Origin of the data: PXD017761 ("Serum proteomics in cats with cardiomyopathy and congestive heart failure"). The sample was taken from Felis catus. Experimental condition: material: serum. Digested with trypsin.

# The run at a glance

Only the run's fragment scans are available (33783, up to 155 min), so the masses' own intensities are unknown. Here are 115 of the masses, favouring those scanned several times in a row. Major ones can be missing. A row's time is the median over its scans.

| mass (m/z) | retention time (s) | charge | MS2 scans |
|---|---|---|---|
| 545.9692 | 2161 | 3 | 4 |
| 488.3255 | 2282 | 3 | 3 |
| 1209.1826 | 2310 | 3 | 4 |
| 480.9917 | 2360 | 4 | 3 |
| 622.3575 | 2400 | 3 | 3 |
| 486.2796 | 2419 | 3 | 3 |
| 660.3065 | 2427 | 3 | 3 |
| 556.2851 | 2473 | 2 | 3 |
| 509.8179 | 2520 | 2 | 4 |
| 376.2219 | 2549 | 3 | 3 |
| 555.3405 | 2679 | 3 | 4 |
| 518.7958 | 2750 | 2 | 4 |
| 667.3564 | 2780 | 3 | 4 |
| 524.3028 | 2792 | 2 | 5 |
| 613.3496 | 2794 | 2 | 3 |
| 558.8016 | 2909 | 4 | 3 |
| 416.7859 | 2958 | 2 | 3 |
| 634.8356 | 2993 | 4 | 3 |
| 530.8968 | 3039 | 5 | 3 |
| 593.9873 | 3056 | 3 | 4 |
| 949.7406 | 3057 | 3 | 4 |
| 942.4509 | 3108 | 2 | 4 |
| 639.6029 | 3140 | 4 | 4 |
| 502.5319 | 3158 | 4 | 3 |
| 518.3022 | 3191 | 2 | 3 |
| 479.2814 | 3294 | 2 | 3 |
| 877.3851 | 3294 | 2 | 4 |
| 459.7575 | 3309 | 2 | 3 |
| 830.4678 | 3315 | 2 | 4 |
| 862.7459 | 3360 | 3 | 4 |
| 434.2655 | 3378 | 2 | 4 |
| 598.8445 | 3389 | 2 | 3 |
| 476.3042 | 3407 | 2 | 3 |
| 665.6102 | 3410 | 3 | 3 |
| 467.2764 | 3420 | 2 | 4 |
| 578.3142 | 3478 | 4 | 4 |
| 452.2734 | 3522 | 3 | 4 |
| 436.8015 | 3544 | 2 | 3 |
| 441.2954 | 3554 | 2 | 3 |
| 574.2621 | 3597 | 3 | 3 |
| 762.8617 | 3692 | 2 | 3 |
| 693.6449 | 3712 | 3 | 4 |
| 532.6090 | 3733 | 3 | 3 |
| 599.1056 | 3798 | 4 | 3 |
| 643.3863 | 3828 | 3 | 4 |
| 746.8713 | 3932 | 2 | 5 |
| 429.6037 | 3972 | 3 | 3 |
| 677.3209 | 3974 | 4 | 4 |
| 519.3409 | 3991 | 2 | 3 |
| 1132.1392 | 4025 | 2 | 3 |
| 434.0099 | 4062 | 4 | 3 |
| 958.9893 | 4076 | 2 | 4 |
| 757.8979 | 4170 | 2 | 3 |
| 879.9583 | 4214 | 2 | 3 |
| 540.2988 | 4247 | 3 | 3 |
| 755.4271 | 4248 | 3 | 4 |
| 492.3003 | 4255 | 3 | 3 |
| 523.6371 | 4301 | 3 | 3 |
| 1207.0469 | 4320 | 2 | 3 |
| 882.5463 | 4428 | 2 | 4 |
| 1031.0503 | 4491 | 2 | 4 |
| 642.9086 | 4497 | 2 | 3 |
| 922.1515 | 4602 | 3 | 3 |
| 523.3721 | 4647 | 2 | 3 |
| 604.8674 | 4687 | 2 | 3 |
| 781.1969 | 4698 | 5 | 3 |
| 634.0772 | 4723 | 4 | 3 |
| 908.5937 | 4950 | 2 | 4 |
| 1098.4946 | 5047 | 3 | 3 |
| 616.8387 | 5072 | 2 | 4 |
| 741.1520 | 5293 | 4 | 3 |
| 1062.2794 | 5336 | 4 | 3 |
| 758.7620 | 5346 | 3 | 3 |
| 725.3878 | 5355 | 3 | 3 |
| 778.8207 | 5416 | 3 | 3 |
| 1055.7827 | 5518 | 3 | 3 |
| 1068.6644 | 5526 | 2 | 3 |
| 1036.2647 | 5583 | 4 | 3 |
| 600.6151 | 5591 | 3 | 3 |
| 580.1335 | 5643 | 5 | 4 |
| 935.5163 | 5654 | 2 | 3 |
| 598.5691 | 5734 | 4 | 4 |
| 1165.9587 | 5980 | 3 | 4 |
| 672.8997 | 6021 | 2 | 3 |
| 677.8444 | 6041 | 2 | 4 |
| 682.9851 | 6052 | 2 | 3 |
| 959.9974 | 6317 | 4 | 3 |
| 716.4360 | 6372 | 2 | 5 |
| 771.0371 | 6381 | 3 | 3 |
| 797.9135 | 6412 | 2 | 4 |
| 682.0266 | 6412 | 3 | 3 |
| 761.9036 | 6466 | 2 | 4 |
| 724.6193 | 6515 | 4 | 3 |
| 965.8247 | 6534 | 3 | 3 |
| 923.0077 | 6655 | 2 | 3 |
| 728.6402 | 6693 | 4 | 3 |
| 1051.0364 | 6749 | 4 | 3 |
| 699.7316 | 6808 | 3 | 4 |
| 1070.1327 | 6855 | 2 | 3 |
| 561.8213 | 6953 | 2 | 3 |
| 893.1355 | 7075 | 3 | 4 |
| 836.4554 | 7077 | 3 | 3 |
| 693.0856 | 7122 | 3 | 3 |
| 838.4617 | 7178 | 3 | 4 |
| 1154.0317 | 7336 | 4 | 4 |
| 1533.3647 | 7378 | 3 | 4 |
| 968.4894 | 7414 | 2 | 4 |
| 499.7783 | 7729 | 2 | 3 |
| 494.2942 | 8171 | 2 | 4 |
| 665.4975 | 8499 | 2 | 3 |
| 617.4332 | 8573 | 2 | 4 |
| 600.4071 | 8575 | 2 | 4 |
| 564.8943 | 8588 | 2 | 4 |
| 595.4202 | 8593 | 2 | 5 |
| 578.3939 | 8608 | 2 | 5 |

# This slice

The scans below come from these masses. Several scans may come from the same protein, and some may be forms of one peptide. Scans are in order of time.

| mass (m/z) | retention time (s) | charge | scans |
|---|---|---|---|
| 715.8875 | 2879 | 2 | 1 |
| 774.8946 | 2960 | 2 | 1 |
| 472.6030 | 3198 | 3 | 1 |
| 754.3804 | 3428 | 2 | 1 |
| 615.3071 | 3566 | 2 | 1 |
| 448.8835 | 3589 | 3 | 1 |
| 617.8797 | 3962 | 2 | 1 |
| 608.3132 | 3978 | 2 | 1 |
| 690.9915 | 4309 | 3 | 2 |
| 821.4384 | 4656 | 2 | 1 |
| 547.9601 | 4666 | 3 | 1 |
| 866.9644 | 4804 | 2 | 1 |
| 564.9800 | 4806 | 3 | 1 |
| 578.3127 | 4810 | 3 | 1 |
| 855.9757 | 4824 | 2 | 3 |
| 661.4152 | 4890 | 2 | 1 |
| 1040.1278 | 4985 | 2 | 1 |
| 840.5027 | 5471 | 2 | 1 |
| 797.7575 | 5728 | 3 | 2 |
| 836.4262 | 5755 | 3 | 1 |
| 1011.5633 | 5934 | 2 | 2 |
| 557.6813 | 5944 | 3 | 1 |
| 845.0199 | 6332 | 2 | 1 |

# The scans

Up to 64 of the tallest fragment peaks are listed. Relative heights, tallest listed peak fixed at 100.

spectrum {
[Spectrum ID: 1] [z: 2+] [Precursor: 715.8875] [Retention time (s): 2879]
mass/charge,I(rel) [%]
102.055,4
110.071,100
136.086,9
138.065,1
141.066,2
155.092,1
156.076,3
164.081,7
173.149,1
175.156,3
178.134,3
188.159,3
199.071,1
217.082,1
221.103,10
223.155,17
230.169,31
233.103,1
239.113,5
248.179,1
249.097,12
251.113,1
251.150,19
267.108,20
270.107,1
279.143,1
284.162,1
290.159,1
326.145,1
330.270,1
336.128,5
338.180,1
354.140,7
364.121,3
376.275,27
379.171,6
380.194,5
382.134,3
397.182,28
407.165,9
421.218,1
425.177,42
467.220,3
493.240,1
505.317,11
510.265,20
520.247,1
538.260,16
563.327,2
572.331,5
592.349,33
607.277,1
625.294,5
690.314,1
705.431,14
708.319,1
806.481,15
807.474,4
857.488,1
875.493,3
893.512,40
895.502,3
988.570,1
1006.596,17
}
Best candidate: ASEHLSTLSEK(tmt)
Confidence: high
Close rivals: none close
Matched peaks:
376.275: y1
505.317: y2
592.349: y3
705.431: y4
806.481: y5
893.512: y6
1006.596: y7
572.331: y8^2
425.177: b4
538.260: b5
625.294: b6
875.493: y6-H2O
563.327: y8-H2O^2
141.066: b2-H2O
270.107: b3-H2O
407.165: b4-H2O
520.247: b5-H2O
607.277: b6-H2O
397.182: a4
510.265: a5
199.071: internal SE-H2O
217.082: internal SE
223.155: internal HL-CO
239.113: internal EH-CO
249.097: internal EH-H2O
251.150: internal HL
267.108: internal EH
336.128: internal SEH-H2O
338.180: internal HLS
354.140: internal SEH
380.194: internal EHL
467.220: internal SEHL
102.055: Imm-E
110.071: Imm-H
230.169: intact tag

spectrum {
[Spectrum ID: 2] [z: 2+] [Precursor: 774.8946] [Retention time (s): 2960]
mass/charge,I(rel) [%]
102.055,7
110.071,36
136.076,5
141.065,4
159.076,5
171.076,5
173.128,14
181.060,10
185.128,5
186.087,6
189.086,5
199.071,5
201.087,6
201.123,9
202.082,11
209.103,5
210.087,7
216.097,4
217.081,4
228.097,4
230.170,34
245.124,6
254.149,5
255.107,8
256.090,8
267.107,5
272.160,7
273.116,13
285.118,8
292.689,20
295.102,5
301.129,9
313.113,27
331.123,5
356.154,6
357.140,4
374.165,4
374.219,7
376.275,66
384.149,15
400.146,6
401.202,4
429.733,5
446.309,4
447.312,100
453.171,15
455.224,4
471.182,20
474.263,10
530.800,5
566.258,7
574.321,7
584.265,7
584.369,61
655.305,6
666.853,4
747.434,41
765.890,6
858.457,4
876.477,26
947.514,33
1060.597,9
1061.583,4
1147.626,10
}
Best candidate: ESGGASLAEYHAK(tmt)
Confidence: high
Close rivals: none close
Matched peaks:
376.275: y1
447.312: y2
584.369: y3
747.434: y4
876.477: y5
947.514: y6
474.263: y6^2
1060.597: y7
530.800: y7^2
1147.626: y8
574.321: y8^2
666.853: y11^2
217.081: b2
331.123: b4
858.457: y5-H2O
199.071: b2-H2O
256.090: b3-H2O
313.113: b4-H2O
384.149: b5-H2O
471.182: b6-H2O
584.265: b7-H2O
655.305: b8-H2O
102.055: a1
189.086: a2
765.890: precursor-H2O^2
141.065: internal AS-H2O
159.076: internal AS
173.128: internal SL-CO
185.128: internal LA
186.087: internal GGA
201.087: internal AE
201.123: internal SL
202.082: internal SGG
209.103: internal HA
216.097: internal GAS
254.149: internal ASL-H2O
272.160: internal ASL
301.129: internal YH
401.202: internal SLAE
110.071: Imm-H
136.076: Imm-Y
230.170: intact tag

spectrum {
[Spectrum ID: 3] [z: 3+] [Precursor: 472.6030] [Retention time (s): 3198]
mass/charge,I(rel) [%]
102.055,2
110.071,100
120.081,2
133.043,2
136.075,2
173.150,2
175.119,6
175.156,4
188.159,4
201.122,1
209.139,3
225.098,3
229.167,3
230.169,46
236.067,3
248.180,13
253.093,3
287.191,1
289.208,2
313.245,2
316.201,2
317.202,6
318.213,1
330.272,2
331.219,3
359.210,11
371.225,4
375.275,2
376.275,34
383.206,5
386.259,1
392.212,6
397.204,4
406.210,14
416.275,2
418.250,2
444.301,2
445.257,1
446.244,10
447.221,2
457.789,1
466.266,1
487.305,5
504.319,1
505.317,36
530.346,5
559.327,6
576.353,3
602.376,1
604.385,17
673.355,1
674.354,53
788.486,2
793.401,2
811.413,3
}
Best candidate: (tmt)-SELDHVEK(tmt) at M+1
Confidence: high
Close rivals: none close
Matched peaks:
376.275: y1
505.317: y2
604.385: y3
371.225: y4^2
317.202: b1
446.244: b2
559.327: b3
674.354: b4
811.413: b5
406.210: b5^2
487.305: y2-H2O
793.401: b5-H2O
397.204: b5-H2O^2
289.208: a1
418.250: a2
466.266: precursor-H2O^3
225.098: internal DH-CO
253.093: internal DH
102.055: Imm-E
110.071: Imm-H
230.169: intact tag

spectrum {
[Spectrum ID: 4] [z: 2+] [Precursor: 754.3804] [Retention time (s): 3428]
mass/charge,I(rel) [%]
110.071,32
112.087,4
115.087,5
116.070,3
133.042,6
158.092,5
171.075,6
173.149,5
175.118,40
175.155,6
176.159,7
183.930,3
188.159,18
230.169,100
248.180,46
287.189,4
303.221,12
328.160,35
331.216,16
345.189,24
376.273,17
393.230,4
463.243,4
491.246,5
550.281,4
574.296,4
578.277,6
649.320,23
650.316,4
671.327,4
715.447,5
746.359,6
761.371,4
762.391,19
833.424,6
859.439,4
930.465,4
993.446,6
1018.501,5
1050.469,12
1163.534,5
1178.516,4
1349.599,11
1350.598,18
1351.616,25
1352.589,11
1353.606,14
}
Best candidate: (tmt)-TC(cam)SAIAC(cam)GIP(ox)GR
Confidence: medium
Close rivals: none close
Matched peaks:
175.118: y1
345.189: y3
746.359: y7
859.439: y8
930.465: y9
331.216: b1
491.246: b2
578.277: b3
649.320: b4
762.391: b5
833.424: b6
993.446: b7
1050.469: b8
158.092: y1-NH3
328.160: y3-NH3
303.221: a1
463.243: a2
550.281: a3
112.087: Imm-R-NH3
133.042: Imm-C(cam)
230.169: intact tag

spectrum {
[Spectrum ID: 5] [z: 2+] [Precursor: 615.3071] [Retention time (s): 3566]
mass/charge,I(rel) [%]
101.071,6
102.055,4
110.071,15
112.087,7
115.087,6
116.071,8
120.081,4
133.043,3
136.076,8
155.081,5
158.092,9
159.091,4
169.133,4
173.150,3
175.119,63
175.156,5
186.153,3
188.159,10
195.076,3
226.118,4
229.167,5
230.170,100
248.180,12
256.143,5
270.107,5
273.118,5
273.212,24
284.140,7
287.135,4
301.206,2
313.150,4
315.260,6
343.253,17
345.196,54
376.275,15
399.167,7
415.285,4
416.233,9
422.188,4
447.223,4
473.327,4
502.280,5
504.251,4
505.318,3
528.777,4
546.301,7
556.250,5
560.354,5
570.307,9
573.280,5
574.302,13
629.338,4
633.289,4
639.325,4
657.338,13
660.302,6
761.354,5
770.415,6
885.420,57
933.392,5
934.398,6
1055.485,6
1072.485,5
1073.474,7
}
Best candidate: (tmt)-DPQSPWDR
Confidence: fairly high
Close rivals: none close
Matched peaks:
175.119: y1
573.280: y4
660.302: y5
885.420: y7
345.196: b1
570.307: b3
657.338: b4
158.092: y1-NH3
273.118: y2-NH3
556.250: y4-NH3
639.325: b4-H2O
313.150: internal PQS
399.167: internal PWD
101.071: Imm-Q
112.087: Imm-R-NH3
159.091: Imm-W
230.170: intact tag

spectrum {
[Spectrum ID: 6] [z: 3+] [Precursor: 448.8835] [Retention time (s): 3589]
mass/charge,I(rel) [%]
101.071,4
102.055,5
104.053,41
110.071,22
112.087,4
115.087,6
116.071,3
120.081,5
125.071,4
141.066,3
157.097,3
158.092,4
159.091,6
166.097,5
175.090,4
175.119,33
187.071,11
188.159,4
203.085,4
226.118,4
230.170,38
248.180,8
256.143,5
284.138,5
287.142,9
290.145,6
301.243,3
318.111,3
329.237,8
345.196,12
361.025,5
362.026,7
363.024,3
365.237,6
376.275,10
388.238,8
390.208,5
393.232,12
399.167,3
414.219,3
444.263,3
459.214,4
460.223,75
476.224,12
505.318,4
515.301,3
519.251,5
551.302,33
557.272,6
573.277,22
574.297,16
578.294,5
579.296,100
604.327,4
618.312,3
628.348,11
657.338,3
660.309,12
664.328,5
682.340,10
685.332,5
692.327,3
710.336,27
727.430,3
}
Against scan 5, the neutral mass is about 115.03 Da heavier. The peaks in common include that scan's b1, y1, y4 and y5. Shifted by that mass: scan 5's b3 to 685.332 (b4 here).
Best candidate: (tmt)-DDPQSPWDR
Confidence: high
Close rivals: none close
Matched peaks:
175.119: y1
290.145: y2
476.224: y3
573.277: y4
287.142: y4^2
660.309: y5
345.196: b1
460.223: b2
557.272: b3
685.332: b4
158.092: y1-NH3
657.338: a4
399.167: internal PWD
101.071: Imm-Q
112.087: Imm-R-NH3
159.091: Imm-W
230.170: intact tag

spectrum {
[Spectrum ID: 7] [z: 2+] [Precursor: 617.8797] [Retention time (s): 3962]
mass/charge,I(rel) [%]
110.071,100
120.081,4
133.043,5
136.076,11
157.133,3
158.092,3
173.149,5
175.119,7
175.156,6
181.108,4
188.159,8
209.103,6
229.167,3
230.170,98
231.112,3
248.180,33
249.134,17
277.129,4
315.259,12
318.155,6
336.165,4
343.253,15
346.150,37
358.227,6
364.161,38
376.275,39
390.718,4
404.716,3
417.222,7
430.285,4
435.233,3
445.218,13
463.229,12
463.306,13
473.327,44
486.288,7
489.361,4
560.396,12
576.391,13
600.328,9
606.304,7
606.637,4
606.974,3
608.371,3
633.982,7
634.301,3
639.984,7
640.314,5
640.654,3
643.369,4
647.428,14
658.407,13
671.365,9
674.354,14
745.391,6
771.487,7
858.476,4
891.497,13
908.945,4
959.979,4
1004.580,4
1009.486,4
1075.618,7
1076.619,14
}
Best candidate: (tmt)-ISEDALK(tmt) at M+1
Confidence: high
Close rivals: none close
Matched peaks:
376.275: y1
489.361: y2
560.396: y3
891.497: y6
343.253: b1
430.285: b2
674.354: b4
745.391: b5
858.476: b6
315.259: a1
608.371: precursor-H2O^2
230.170: intact tag

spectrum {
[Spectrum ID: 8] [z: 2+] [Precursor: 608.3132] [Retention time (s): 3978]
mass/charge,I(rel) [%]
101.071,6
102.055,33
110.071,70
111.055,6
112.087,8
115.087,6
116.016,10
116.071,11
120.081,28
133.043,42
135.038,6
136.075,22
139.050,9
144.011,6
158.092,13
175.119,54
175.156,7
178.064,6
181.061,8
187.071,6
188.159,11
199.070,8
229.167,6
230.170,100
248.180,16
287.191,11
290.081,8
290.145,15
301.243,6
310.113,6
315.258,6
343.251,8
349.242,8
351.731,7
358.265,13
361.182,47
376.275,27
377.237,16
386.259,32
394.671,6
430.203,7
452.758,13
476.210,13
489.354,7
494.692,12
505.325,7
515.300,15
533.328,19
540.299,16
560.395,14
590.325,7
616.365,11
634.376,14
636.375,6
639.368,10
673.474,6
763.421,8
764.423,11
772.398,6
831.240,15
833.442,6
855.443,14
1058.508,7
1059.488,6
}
Best candidate: (tmt)-FYVTN(deam)GER
Confidence: high
Close rivals: none close
Matched peaks:
175.119: y1
361.182: y3
476.210: y4
377.237: b1
540.299: b2
639.368: b3
855.443: b5
158.092: y1-NH3
349.242: a1
102.055: Imm-E
112.087: Imm-R-NH3
120.081: Imm-F
136.075: Imm-Y
230.170: intact tag

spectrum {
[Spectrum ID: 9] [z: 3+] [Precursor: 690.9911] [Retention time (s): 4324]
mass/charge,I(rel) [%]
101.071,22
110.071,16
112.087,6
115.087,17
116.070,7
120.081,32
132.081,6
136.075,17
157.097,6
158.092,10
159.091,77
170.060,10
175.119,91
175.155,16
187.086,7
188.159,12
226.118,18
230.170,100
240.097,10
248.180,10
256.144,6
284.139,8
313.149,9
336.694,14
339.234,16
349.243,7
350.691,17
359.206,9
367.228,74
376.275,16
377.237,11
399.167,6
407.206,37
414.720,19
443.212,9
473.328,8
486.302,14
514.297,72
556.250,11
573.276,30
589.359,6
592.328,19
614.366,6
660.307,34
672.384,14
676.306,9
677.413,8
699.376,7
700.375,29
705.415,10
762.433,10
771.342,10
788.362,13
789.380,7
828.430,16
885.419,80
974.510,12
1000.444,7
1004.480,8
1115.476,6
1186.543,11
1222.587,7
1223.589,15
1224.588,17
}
Against scan 6, this peptide measures about 726.32 Da heavier. The peaks in common include scan 6's y1, y4 and y5. Shifted by that mass: that scan's b2 to 1186.543 (b7 here).
Best candidate: (tmt)-HFWQQDDPQSPWDR
Confidence: high
Close rivals: none close
Matched peaks:
175.119: y1
573.276: y4
660.307: y5
788.362: y6
885.419: y7
443.212: y7^2
1000.444: y8
1115.476: y9
367.228: b1
514.297: b2
700.375: b3
350.691: b3^2
828.430: b4
414.720: b4^2
1186.543: b7
158.092: y1-NH3
556.250: y4-NH3
771.342: y6-NH3
339.234: a1
486.302: a2
672.384: a3
226.118: internal PQ
256.144: internal PW-CO
284.139: internal PW
313.149: internal PQS
399.167: internal PWD
101.071: Imm-Q
110.071: Imm-H
112.087: Imm-R-NH3
120.081: Imm-F
159.091: Imm-W
230.170: intact tag

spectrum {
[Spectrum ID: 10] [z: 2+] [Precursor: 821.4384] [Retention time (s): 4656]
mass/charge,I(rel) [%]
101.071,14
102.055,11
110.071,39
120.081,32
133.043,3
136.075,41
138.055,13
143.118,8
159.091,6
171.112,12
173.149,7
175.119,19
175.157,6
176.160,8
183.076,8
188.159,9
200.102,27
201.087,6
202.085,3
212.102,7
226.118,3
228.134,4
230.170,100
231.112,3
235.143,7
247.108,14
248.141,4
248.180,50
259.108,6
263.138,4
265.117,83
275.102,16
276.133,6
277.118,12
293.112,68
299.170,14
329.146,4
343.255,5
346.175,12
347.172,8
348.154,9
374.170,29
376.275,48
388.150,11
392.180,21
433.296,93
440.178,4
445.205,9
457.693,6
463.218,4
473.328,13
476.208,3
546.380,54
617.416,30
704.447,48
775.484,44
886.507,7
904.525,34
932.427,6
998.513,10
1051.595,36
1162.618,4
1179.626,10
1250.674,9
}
Best candidate: EYVAQFEASALGK(tmt)
Confidence: high
Close rivals: none close
Matched peaks:
376.275: y1
433.296: y2
546.380: y3
617.416: y4
704.447: y5
775.484: y6
904.525: y7
1051.595: y8
293.112: b2
392.180: b3
463.218: b4
1162.618: y9-NH3
275.102: b2-H2O
374.170: b3-H2O
445.205: b4-H2O
102.055: a1
265.117: a2
143.118: internal VA-CO
171.112: internal VA
183.076: internal EA-H2O
200.102: internal AQ
201.087: internal EA
235.143: internal YV-CO
248.141: internal QF-CO
259.108: internal FE-H2O
263.138: internal YV
276.133: internal QF
277.118: internal FE
299.170: internal VAQ
347.172: internal AQF
348.154: internal FEA
101.071: Imm-Q
120.081: Imm-F
136.075: Imm-Y
230.170: intact tag

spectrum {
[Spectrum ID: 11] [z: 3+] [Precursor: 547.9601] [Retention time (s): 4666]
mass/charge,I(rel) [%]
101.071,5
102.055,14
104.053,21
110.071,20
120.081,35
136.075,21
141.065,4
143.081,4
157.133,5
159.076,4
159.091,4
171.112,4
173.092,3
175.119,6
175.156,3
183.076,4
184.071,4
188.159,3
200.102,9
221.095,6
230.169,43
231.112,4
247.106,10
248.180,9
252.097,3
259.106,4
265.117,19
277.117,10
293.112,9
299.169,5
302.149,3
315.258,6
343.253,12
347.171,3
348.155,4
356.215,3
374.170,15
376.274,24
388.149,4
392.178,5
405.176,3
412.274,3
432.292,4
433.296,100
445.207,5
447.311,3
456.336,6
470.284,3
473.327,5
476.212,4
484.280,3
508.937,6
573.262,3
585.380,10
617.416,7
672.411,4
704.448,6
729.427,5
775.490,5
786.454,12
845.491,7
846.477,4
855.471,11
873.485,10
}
Same neutral mass as scan 10, in a different charge state and at about the same time. The peaks in common include scan 10's b2, b3, y1, y2, y4, y5 and y6.
Best candidate: EYVAQFEASALGK(tmt)
Confidence: high
Close rivals: none close
Matched peaks:
376.274: y1
433.296: y2
617.416: y4
704.448: y5
775.490: y6
293.112: b2
392.178: b3
374.170: b3-H2O
445.207: b4-H2O
573.262: b5-H2O
102.055: a1
265.117: a2
141.065: internal AS-H2O
159.076: internal AS
171.112: internal VA
200.102: internal AQ
259.106: internal FE-H2O
277.117: internal FE
299.169: internal VAQ
347.171: internal AQF
348.155: internal FEA
405.176: internal QFE
476.212: internal AQFE
101.071: Imm-Q
120.081: Imm-F
136.075: Imm-Y
230.169: intact tag

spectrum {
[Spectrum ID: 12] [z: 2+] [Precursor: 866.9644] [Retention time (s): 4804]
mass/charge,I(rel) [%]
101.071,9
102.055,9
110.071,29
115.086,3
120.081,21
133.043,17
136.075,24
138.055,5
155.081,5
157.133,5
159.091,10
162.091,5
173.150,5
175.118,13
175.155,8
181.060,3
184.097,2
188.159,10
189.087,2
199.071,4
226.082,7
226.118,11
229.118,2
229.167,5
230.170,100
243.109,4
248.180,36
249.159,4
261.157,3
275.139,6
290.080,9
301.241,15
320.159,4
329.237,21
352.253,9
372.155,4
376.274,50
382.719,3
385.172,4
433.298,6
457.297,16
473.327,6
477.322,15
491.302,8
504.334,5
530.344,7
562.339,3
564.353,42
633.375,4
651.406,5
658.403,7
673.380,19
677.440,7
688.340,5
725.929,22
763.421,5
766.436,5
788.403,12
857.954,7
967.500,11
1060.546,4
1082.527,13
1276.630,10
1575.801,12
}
Best candidate: (tmt)-VQPYLDDFQK(tmt) with a sodium ion in place of a proton (+21.982 Da) (unlocalised)
Confidence: fairly high
Close rivals: none close
Matched peaks:
376.274: y1
504.334: y2
651.406: y3
766.436: y4
1276.630: y8
329.237: b1
457.297: b2
967.500: b6
1082.527: b7
301.241: a1
857.954: precursor-H2O^2
101.071: Imm-Q
120.081: Imm-F
136.075: Imm-Y
230.170: intact tag

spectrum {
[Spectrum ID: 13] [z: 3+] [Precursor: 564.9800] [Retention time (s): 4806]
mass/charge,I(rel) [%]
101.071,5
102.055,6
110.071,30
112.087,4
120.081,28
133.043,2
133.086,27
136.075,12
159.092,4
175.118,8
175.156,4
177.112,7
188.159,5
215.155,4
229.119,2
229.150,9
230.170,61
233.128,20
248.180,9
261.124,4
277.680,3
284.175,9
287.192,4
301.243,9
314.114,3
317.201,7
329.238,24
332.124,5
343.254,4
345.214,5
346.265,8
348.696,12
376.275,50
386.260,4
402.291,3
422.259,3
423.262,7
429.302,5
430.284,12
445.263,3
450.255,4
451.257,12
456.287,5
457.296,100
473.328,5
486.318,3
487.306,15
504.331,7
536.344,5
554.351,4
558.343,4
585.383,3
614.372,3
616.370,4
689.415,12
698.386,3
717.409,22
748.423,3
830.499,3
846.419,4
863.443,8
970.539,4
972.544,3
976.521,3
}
Against scan 12, the neutral mass is about 40.00 Da lighter. Shared peaks include scan 12's b1, b2, y1 and y2.
Best candidate: (tmt)-VQPYLDD(-h2o)FQK(tmt)
Confidence: low
Close rivals: (tmt)-VQPYLD(-h2o)DFQK(tmt) - very low
Matched peaks (top candidate):
376.275: y1
504.331: y2
748.423: y4
863.443: y5
976.521: y6
329.238: b1
457.296: b2
554.351: b3
717.409: b4
830.499: b5
487.306: y2-NH3
846.419: y5-NH3
536.344: b3-H2O
301.243: a1
429.302: a2
689.415: a4
229.119: internal LD
233.128: internal PY-CO
261.124: internal PY
101.071: Imm-Q
120.081: Imm-F
136.075: Imm-Y
230.170: intact tag

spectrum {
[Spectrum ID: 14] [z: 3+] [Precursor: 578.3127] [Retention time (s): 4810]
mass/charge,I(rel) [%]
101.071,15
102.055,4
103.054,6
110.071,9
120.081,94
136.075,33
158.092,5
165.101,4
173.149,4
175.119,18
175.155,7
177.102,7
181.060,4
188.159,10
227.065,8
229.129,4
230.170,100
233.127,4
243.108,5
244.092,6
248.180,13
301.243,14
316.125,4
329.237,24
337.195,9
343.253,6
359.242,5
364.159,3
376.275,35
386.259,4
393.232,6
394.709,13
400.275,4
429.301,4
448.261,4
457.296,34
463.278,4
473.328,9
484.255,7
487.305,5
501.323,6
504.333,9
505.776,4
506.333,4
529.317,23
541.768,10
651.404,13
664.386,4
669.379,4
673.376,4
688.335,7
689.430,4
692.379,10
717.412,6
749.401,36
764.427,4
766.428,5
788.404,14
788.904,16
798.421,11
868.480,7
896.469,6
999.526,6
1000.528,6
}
The same neutral mass as scan 12, in a different charge state and at about the same time. A modification may sit on another residue here, which would move the fragments between the two sites. Recurring here: scan 12's b1, b2, y1, y2 and y3.
Best candidate: (tmt)-VQPYLDDFQK(tmt) with a sodium ion in place of a proton (+21.982 Da); the site is not settled
Confidence: fairly high
Close rivals: none close
Matched peaks:
376.275: y1
504.333: y2
651.404: y3
788.404: y4
394.709: y4^2
329.237: b1
457.296: b2
717.412: b4
487.305: y2-NH3
301.243: a1
429.301: a2
101.071: Imm-Q
120.081: Imm-F
136.075: Imm-Y
230.170: intact tag

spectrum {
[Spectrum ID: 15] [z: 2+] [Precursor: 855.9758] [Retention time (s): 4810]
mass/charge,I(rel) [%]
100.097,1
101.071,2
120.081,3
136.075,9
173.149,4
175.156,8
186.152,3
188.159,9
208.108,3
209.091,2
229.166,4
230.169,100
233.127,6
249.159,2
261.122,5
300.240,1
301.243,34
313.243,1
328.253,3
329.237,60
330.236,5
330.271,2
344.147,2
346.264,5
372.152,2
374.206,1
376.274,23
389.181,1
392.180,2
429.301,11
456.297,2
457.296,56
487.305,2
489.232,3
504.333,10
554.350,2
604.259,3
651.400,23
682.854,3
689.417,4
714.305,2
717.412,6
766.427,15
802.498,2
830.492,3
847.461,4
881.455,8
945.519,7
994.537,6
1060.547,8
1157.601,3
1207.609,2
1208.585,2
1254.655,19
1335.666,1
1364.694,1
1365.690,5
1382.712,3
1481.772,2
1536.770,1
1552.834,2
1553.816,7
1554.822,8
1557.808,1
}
Against scan 12, this peptide measures about 21.98 Da lighter. Shared peaks include scan 12's b1, b2, y1, y2, y3 and y4. Moved by the same mass: scan 12's b6 to 945.519, b7 to 1060.547, y8 to 1254.655.
Best candidate: (tmt)-VQPYLDDFQK(tmt)
Confidence: high
Close rivals: none close
Matched peaks:
376.274: y1
504.333: y2
651.400: y3
766.427: y4
881.455: y5
994.537: y6
1157.601: y7
1254.655: y8
1382.712: y9
329.237: b1
457.296: b2
554.350: b3
717.412: b4
830.492: b5
945.519: b6
1060.547: b7
1207.609: b8
1335.666: b9
487.305: y2-NH3
1364.694: y9-H2O
1365.690: y9-NH3
682.854: y9-H2O^2
301.243: a1
429.301: a2
689.417: a4
802.498: a5
847.461: precursor-NH3^2
233.127: internal PY-CO
261.122: internal PY
344.147: internal LDD
374.206: internal PYL
389.181: internal QPY
392.180: internal YLD
489.232: internal PYLD
604.259: internal PYLDD
101.071: Imm-Q
120.081: Imm-F
136.075: Imm-Y
230.169: intact tag

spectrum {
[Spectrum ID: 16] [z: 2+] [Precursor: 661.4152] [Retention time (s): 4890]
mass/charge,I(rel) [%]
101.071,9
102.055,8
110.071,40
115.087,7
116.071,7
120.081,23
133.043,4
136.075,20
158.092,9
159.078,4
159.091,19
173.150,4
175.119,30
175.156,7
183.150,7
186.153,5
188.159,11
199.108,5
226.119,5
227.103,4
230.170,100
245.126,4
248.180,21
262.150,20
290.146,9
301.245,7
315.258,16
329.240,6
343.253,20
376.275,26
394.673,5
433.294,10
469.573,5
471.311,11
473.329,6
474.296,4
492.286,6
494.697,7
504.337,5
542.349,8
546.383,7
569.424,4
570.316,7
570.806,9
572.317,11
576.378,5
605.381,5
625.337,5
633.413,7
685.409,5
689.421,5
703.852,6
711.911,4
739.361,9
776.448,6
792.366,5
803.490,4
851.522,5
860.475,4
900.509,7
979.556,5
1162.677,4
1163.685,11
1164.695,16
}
Best candidate: (tmt)-LQAFSLGK(tmt)
Confidence: high
Close rivals: none close
Matched peaks:
376.275: y1
433.294: y2
546.383: y3
633.413: y4
851.522: y6
343.253: b1
471.311: b2
542.349: b3
689.421: b4
776.448: b5
315.258: a1
101.071: Imm-Q
120.081: Imm-F
230.170: intact tag

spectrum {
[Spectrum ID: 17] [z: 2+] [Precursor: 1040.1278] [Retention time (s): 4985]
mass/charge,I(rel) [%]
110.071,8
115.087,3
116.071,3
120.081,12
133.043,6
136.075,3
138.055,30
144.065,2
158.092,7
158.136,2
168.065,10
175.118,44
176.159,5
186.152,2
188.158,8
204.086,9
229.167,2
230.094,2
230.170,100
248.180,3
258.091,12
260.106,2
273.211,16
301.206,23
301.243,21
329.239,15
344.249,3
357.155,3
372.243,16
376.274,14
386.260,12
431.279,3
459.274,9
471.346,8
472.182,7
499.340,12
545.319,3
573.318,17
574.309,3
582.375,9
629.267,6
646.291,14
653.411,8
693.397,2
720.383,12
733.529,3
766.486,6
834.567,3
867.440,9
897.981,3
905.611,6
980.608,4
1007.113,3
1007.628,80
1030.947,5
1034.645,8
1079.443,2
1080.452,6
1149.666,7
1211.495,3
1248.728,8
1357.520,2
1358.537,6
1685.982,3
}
Best candidate: (tmt)-VGLM(ox)AIVDEATK(tmt)K(tmt) at M+1
Confidence: high
Close rivals: none close
Matched peaks:
376.274: y1
733.529: y2
834.567: y3
905.611: y4
1034.645: y5
1149.666: y6
1248.728: y7
329.239: b1
386.260: b2
499.340: b3
582.375: b4-CH4SO
653.411: b5-CH4SO
1685.982: b12-NH3
301.243: a1
471.346: a3
1007.628: precursor-CH4SO^2
230.170: intact tag

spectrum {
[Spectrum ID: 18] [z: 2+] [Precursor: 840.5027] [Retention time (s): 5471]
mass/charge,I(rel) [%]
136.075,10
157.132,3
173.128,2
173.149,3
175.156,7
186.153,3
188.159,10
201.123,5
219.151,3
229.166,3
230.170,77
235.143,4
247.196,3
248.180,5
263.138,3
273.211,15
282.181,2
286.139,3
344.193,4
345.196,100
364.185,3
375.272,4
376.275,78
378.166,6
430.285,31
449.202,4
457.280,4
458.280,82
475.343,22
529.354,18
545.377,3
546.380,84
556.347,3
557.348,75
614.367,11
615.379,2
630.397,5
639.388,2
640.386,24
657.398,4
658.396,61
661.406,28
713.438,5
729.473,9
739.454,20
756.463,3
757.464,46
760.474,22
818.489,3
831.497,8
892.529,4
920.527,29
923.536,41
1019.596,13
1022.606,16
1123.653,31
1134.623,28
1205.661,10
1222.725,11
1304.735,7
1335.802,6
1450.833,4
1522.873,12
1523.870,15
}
Best candidate: (tmt)-DLVTVYVDAVK(tmt)
Confidence: high
Close rivals: none close
Matched peaks:
376.275: y1
475.343: y2
546.380: y3
661.406: y4
760.474: y5
923.536: y6
1022.606: y7
1123.653: y8
1222.725: y9
1335.802: y10
345.196: b1
458.280: b2
557.348: b3
658.396: b4
757.464: b5
920.527: b6
1019.596: b7
1134.623: b8
1205.661: b9
1304.735: b10
640.386: b4-H2O
739.454: b5-H2O
430.285: a2
529.354: a3
630.397: a4
729.473: a5
892.529: a6
831.497: precursor-H2O^2
173.128: internal VT-CO
201.123: internal VT
235.143: internal VY-CO
263.138: internal VY
286.139: internal VDA
364.185: internal TVY
378.166: internal YVD
449.202: internal YVDA
136.075: Imm-Y
230.170: intact tag

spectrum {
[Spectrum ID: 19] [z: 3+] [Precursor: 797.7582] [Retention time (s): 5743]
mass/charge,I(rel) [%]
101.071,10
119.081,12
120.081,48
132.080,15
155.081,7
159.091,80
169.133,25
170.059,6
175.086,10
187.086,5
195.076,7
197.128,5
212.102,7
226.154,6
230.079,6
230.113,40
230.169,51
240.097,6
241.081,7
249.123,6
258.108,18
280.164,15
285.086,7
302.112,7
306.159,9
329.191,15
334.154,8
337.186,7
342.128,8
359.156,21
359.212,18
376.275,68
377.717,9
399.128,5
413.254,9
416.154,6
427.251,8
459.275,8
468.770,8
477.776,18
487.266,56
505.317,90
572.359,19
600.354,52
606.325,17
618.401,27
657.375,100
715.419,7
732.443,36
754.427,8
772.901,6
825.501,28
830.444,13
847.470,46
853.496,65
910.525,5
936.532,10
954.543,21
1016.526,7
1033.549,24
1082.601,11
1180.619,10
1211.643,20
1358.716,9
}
Best candidate: (tmt)-EQIGPVTQEFWDNLEK(tmt)
Confidence: high
Close rivals: none close
Matched peaks:
376.275: y1
505.317: y2
618.401: y3
732.443: y4
847.470: y5
1033.549: y6
1180.619: y7
359.212: b1
487.266: b2
600.354: b3
657.375: b4
754.427: b5
853.496: b6
954.543: b7
1082.601: b8
1211.643: b9
1358.716: b10
715.419: y4-NH3
830.444: y5-NH3
1016.526: y6-NH3
936.532: b7-H2O
459.275: a2
572.359: a3
825.501: a6
155.081: internal GP
169.133: internal PV-CO
197.128: internal PV
212.102: internal TQ-H2O
230.113: internal TQ
240.097: internal QE-H2O
258.108: internal QE
302.112: internal WD
306.159: internal FW-CO
334.154: internal FW
359.156: internal TQE
416.154: internal WDN
101.071: Imm-Q
120.081: Imm-F
159.091: Imm-W
230.169: intact tag

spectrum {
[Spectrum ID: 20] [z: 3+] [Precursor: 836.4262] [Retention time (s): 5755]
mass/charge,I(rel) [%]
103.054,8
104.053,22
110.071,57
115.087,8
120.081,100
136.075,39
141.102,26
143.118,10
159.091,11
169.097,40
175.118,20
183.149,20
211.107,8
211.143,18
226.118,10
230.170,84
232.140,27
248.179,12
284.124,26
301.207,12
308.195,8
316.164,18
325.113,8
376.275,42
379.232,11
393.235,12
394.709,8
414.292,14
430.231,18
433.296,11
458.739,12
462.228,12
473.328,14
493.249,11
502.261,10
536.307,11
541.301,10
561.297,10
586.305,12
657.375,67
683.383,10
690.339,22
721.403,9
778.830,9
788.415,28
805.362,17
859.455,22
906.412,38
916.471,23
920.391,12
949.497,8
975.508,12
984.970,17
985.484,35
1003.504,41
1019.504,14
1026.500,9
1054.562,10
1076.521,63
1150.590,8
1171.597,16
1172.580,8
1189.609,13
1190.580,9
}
Best candidate: (tmt)-AIQDMAGSPAFLGITDEVTEGR
Confidence: high
Close rivals: none close
Matched peaks:
175.118: y1
232.140: y2
462.228: y4
561.297: y5
690.339: y6
805.362: y7
906.412: y8
1019.504: y9
1076.521: y10
1189.609: y11
301.207: b1
414.292: b2
657.375: b4
788.415: b5
859.455: b6
916.471: b7
1003.504: b8
1171.597: b10
1172.580: y11-NH3
586.305: y11-H2O^2
985.484: b8-H2O
975.508: a8
141.102: internal PA-CO
169.097: internal PA
316.164: internal PAF
104.053: Imm-M
120.081: Imm-F
230.170: intact tag

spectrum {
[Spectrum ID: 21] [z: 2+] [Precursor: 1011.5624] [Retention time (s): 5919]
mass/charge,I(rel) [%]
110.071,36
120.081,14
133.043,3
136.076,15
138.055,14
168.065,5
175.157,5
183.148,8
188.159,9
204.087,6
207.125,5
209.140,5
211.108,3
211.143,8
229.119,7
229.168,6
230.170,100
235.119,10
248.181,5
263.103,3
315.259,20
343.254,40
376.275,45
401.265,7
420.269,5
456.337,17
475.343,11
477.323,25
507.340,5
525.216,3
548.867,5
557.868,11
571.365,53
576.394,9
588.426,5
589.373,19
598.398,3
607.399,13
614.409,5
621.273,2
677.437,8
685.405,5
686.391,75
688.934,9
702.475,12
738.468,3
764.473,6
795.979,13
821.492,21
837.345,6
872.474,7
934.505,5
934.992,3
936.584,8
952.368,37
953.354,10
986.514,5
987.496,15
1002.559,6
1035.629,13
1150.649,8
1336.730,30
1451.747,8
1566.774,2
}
Best candidate: (tmt)-LLDN(deam)WDTLGSTVTK(tmt)
Confidence: high
Close rivals: none close
Matched peaks:
376.275: y1
477.323: y2
576.394: y3
677.437: y4
764.473: y5
821.492: y6
1035.629: y8
1150.649: y9
1336.730: y10
1451.747: y11
1566.774: y12
343.254: b1
456.337: b2
571.365: b3
686.391: b4
872.474: b5
987.496: b6
315.259: a1
1002.559: precursor-H2O^2
229.119: internal LD
230.170: intact tag

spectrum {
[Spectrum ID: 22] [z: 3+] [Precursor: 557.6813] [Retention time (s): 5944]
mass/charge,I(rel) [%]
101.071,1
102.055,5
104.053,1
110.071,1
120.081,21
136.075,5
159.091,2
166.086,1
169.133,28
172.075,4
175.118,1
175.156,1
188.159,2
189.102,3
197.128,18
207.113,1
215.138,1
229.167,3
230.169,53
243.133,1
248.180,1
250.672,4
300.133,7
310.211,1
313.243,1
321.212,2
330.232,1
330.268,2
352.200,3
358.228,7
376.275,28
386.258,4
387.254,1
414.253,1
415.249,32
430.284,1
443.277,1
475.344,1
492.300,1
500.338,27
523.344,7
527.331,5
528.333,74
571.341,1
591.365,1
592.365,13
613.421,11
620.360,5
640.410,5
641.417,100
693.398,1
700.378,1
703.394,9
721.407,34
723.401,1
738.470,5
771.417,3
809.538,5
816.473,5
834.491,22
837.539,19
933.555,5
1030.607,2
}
Best candidate: (tmt)-QGLLPVLES(-h2o)FK(tmt)
Confidence: fairly high
Close rivals: none close
Matched peaks:
376.275: y1
523.344: y2
592.365: y3
721.407: y4
834.491: y5
933.555: y6
1030.607: y7
358.228: b1
415.249: b2
528.333: b3
641.417: b4
738.470: b5
837.539: b6
703.394: y4-H2O
352.200: y4-H2O^2
816.473: y5-H2O
330.232: a1
387.254: a2
500.338: a3
613.421: a4
809.538: a6
169.133: internal PV-CO
197.128: internal PV
215.138: internal LE-CO
243.133: internal LE
310.211: internal LPV
101.071: Imm-Q
102.055: Imm-E
120.081: Imm-F
230.169: intact tag

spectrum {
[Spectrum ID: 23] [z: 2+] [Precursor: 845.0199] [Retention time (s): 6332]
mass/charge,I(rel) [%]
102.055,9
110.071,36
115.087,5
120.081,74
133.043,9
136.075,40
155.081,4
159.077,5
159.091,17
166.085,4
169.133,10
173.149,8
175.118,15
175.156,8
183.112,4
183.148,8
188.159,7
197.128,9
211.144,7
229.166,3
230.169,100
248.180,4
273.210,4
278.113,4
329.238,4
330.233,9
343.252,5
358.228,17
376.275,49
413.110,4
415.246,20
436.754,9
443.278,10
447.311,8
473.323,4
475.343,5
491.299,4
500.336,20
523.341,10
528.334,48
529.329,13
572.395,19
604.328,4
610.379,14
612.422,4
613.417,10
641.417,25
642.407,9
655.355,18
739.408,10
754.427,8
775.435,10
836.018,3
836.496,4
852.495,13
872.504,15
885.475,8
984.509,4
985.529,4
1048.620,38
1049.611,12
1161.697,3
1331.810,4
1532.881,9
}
Compared with scan 22, this peptide measures about 18.00 Da heavier. Shared peaks include scan 22's b1, b2, b3, b4, y1 and y2. Moved by the same mass: scan 22's y3 to 610.379, y4 to 739.408, y5 to 852.495, y7 to 1048.620.
Best candidate: (tmt)-QGLLPVLESFK(tmt)
Confidence: high
Close rivals: none close
Matched peaks:
376.275: y1
523.341: y2
610.379: y3
739.408: y4
852.495: y5
1048.620: y7
1161.697: y8
1331.810: y10
358.228: b1
415.246: b2
528.334: b3
641.417: b4
330.233: a1
500.336: a3
613.417: a4
836.018: precursor-H2O^2
836.496: precursor-NH3^2
169.133: internal PV-CO
183.148: internal LP-CO
197.128: internal PV
211.144: internal LP
102.055: Imm-E
120.081: Imm-F
230.169: intact tag

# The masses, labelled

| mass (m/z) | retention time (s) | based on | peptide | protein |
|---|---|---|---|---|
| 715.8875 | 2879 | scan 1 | ASEHLSTLSEK(tmt) | APOA1 |
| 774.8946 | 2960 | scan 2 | ESGGASLAEYHAK(tmt) | APOA1 |
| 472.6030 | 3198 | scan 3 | (tmt)-SELDHVEK(tmt) at M+1 | MBL2 |
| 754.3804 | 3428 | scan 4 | (tmt)-TC(cam)SAIAC(cam)GIP(ox)GR (uncertain) | MBL2, if the peptide is right |
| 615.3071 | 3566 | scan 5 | (tmt)-DPQSPWDR | APOA1 |
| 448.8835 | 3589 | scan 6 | (tmt)-DDPQSPWDR | APOA1 |
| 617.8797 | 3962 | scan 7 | (tmt)-ISEDALK(tmt) at M+1 | MBL2 |
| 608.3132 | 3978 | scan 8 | (tmt)-FYVTN(deam)GER | MBL2 |
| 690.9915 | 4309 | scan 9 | (tmt)-HFWQQDDPQSPWDR | APOA1 |
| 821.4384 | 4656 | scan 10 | EYVAQFEASALGK(tmt) | APOA1 |
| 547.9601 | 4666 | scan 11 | EYVAQFEASALGK(tmt) | APOA1 |
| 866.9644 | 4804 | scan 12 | (tmt)-VQPYLDDFQK(tmt) and a sodium ion in place of a proton (+21.982 Da), position not fixed by the fragments | APOA1 |
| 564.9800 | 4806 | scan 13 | (tmt)-VQPYLDD(-h2o)FQK(tmt) (site uncertain) | APOA1 |
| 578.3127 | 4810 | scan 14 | (tmt)-VQPYLDDFQK(tmt) plus a sodium ion in place of a proton (+21.982 Da), site not determined | APOA1 |
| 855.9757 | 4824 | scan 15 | (tmt)-VQPYLDDFQK(tmt) | APOA1 |
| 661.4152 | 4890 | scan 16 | (tmt)-LQAFSLGK(tmt) | MBL2 |
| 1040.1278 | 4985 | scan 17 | (tmt)-VGLM(ox)AIVDEATK(tmt)K(tmt) at M+1 | APOA1 |
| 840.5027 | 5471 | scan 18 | (tmt)-DLVTVYVDAVK(tmt) | APOA1 |
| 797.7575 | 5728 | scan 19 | (tmt)-EQIGPVTQEFWDNLEK(tmt) | APOA1 |
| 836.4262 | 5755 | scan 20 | (tmt)-AIQDMAGSPAFLGITDEVTEGR | MBL2 |
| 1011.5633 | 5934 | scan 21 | (tmt)-LLDN(deam)WDTLGSTVTK(tmt) | APOA1 |
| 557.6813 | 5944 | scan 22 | (tmt)-QGLLPVLES(-h2o)FK(tmt) | APOA1 |
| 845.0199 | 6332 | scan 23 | (tmt)-QGLLPVLESFK(tmt) | APOA1 |

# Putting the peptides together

- Scans 1, 2, 5, 6, 9, 10, 11, 12, 13, 14, 15, 17, 18, 19, 21, 22 and 23: 12 peptides of Apolipoprotein A-I (APOA1, A0ABI7YH13). These scans cover residues 70-83, 86-96, 101-113, 119-132, 135-150, 170-179, 256-279 and 289-312 of its 316 residues.
- Scans 3, 7, 8, 16 and 20: 5 peptides of C-type lectin domain-containing protein (MBL2, A0ABI7Z8N3). These scans cover residues 24-30, 112-127, 133-140 and 168-189 of its 243 residues. Scan 4 may belong here too.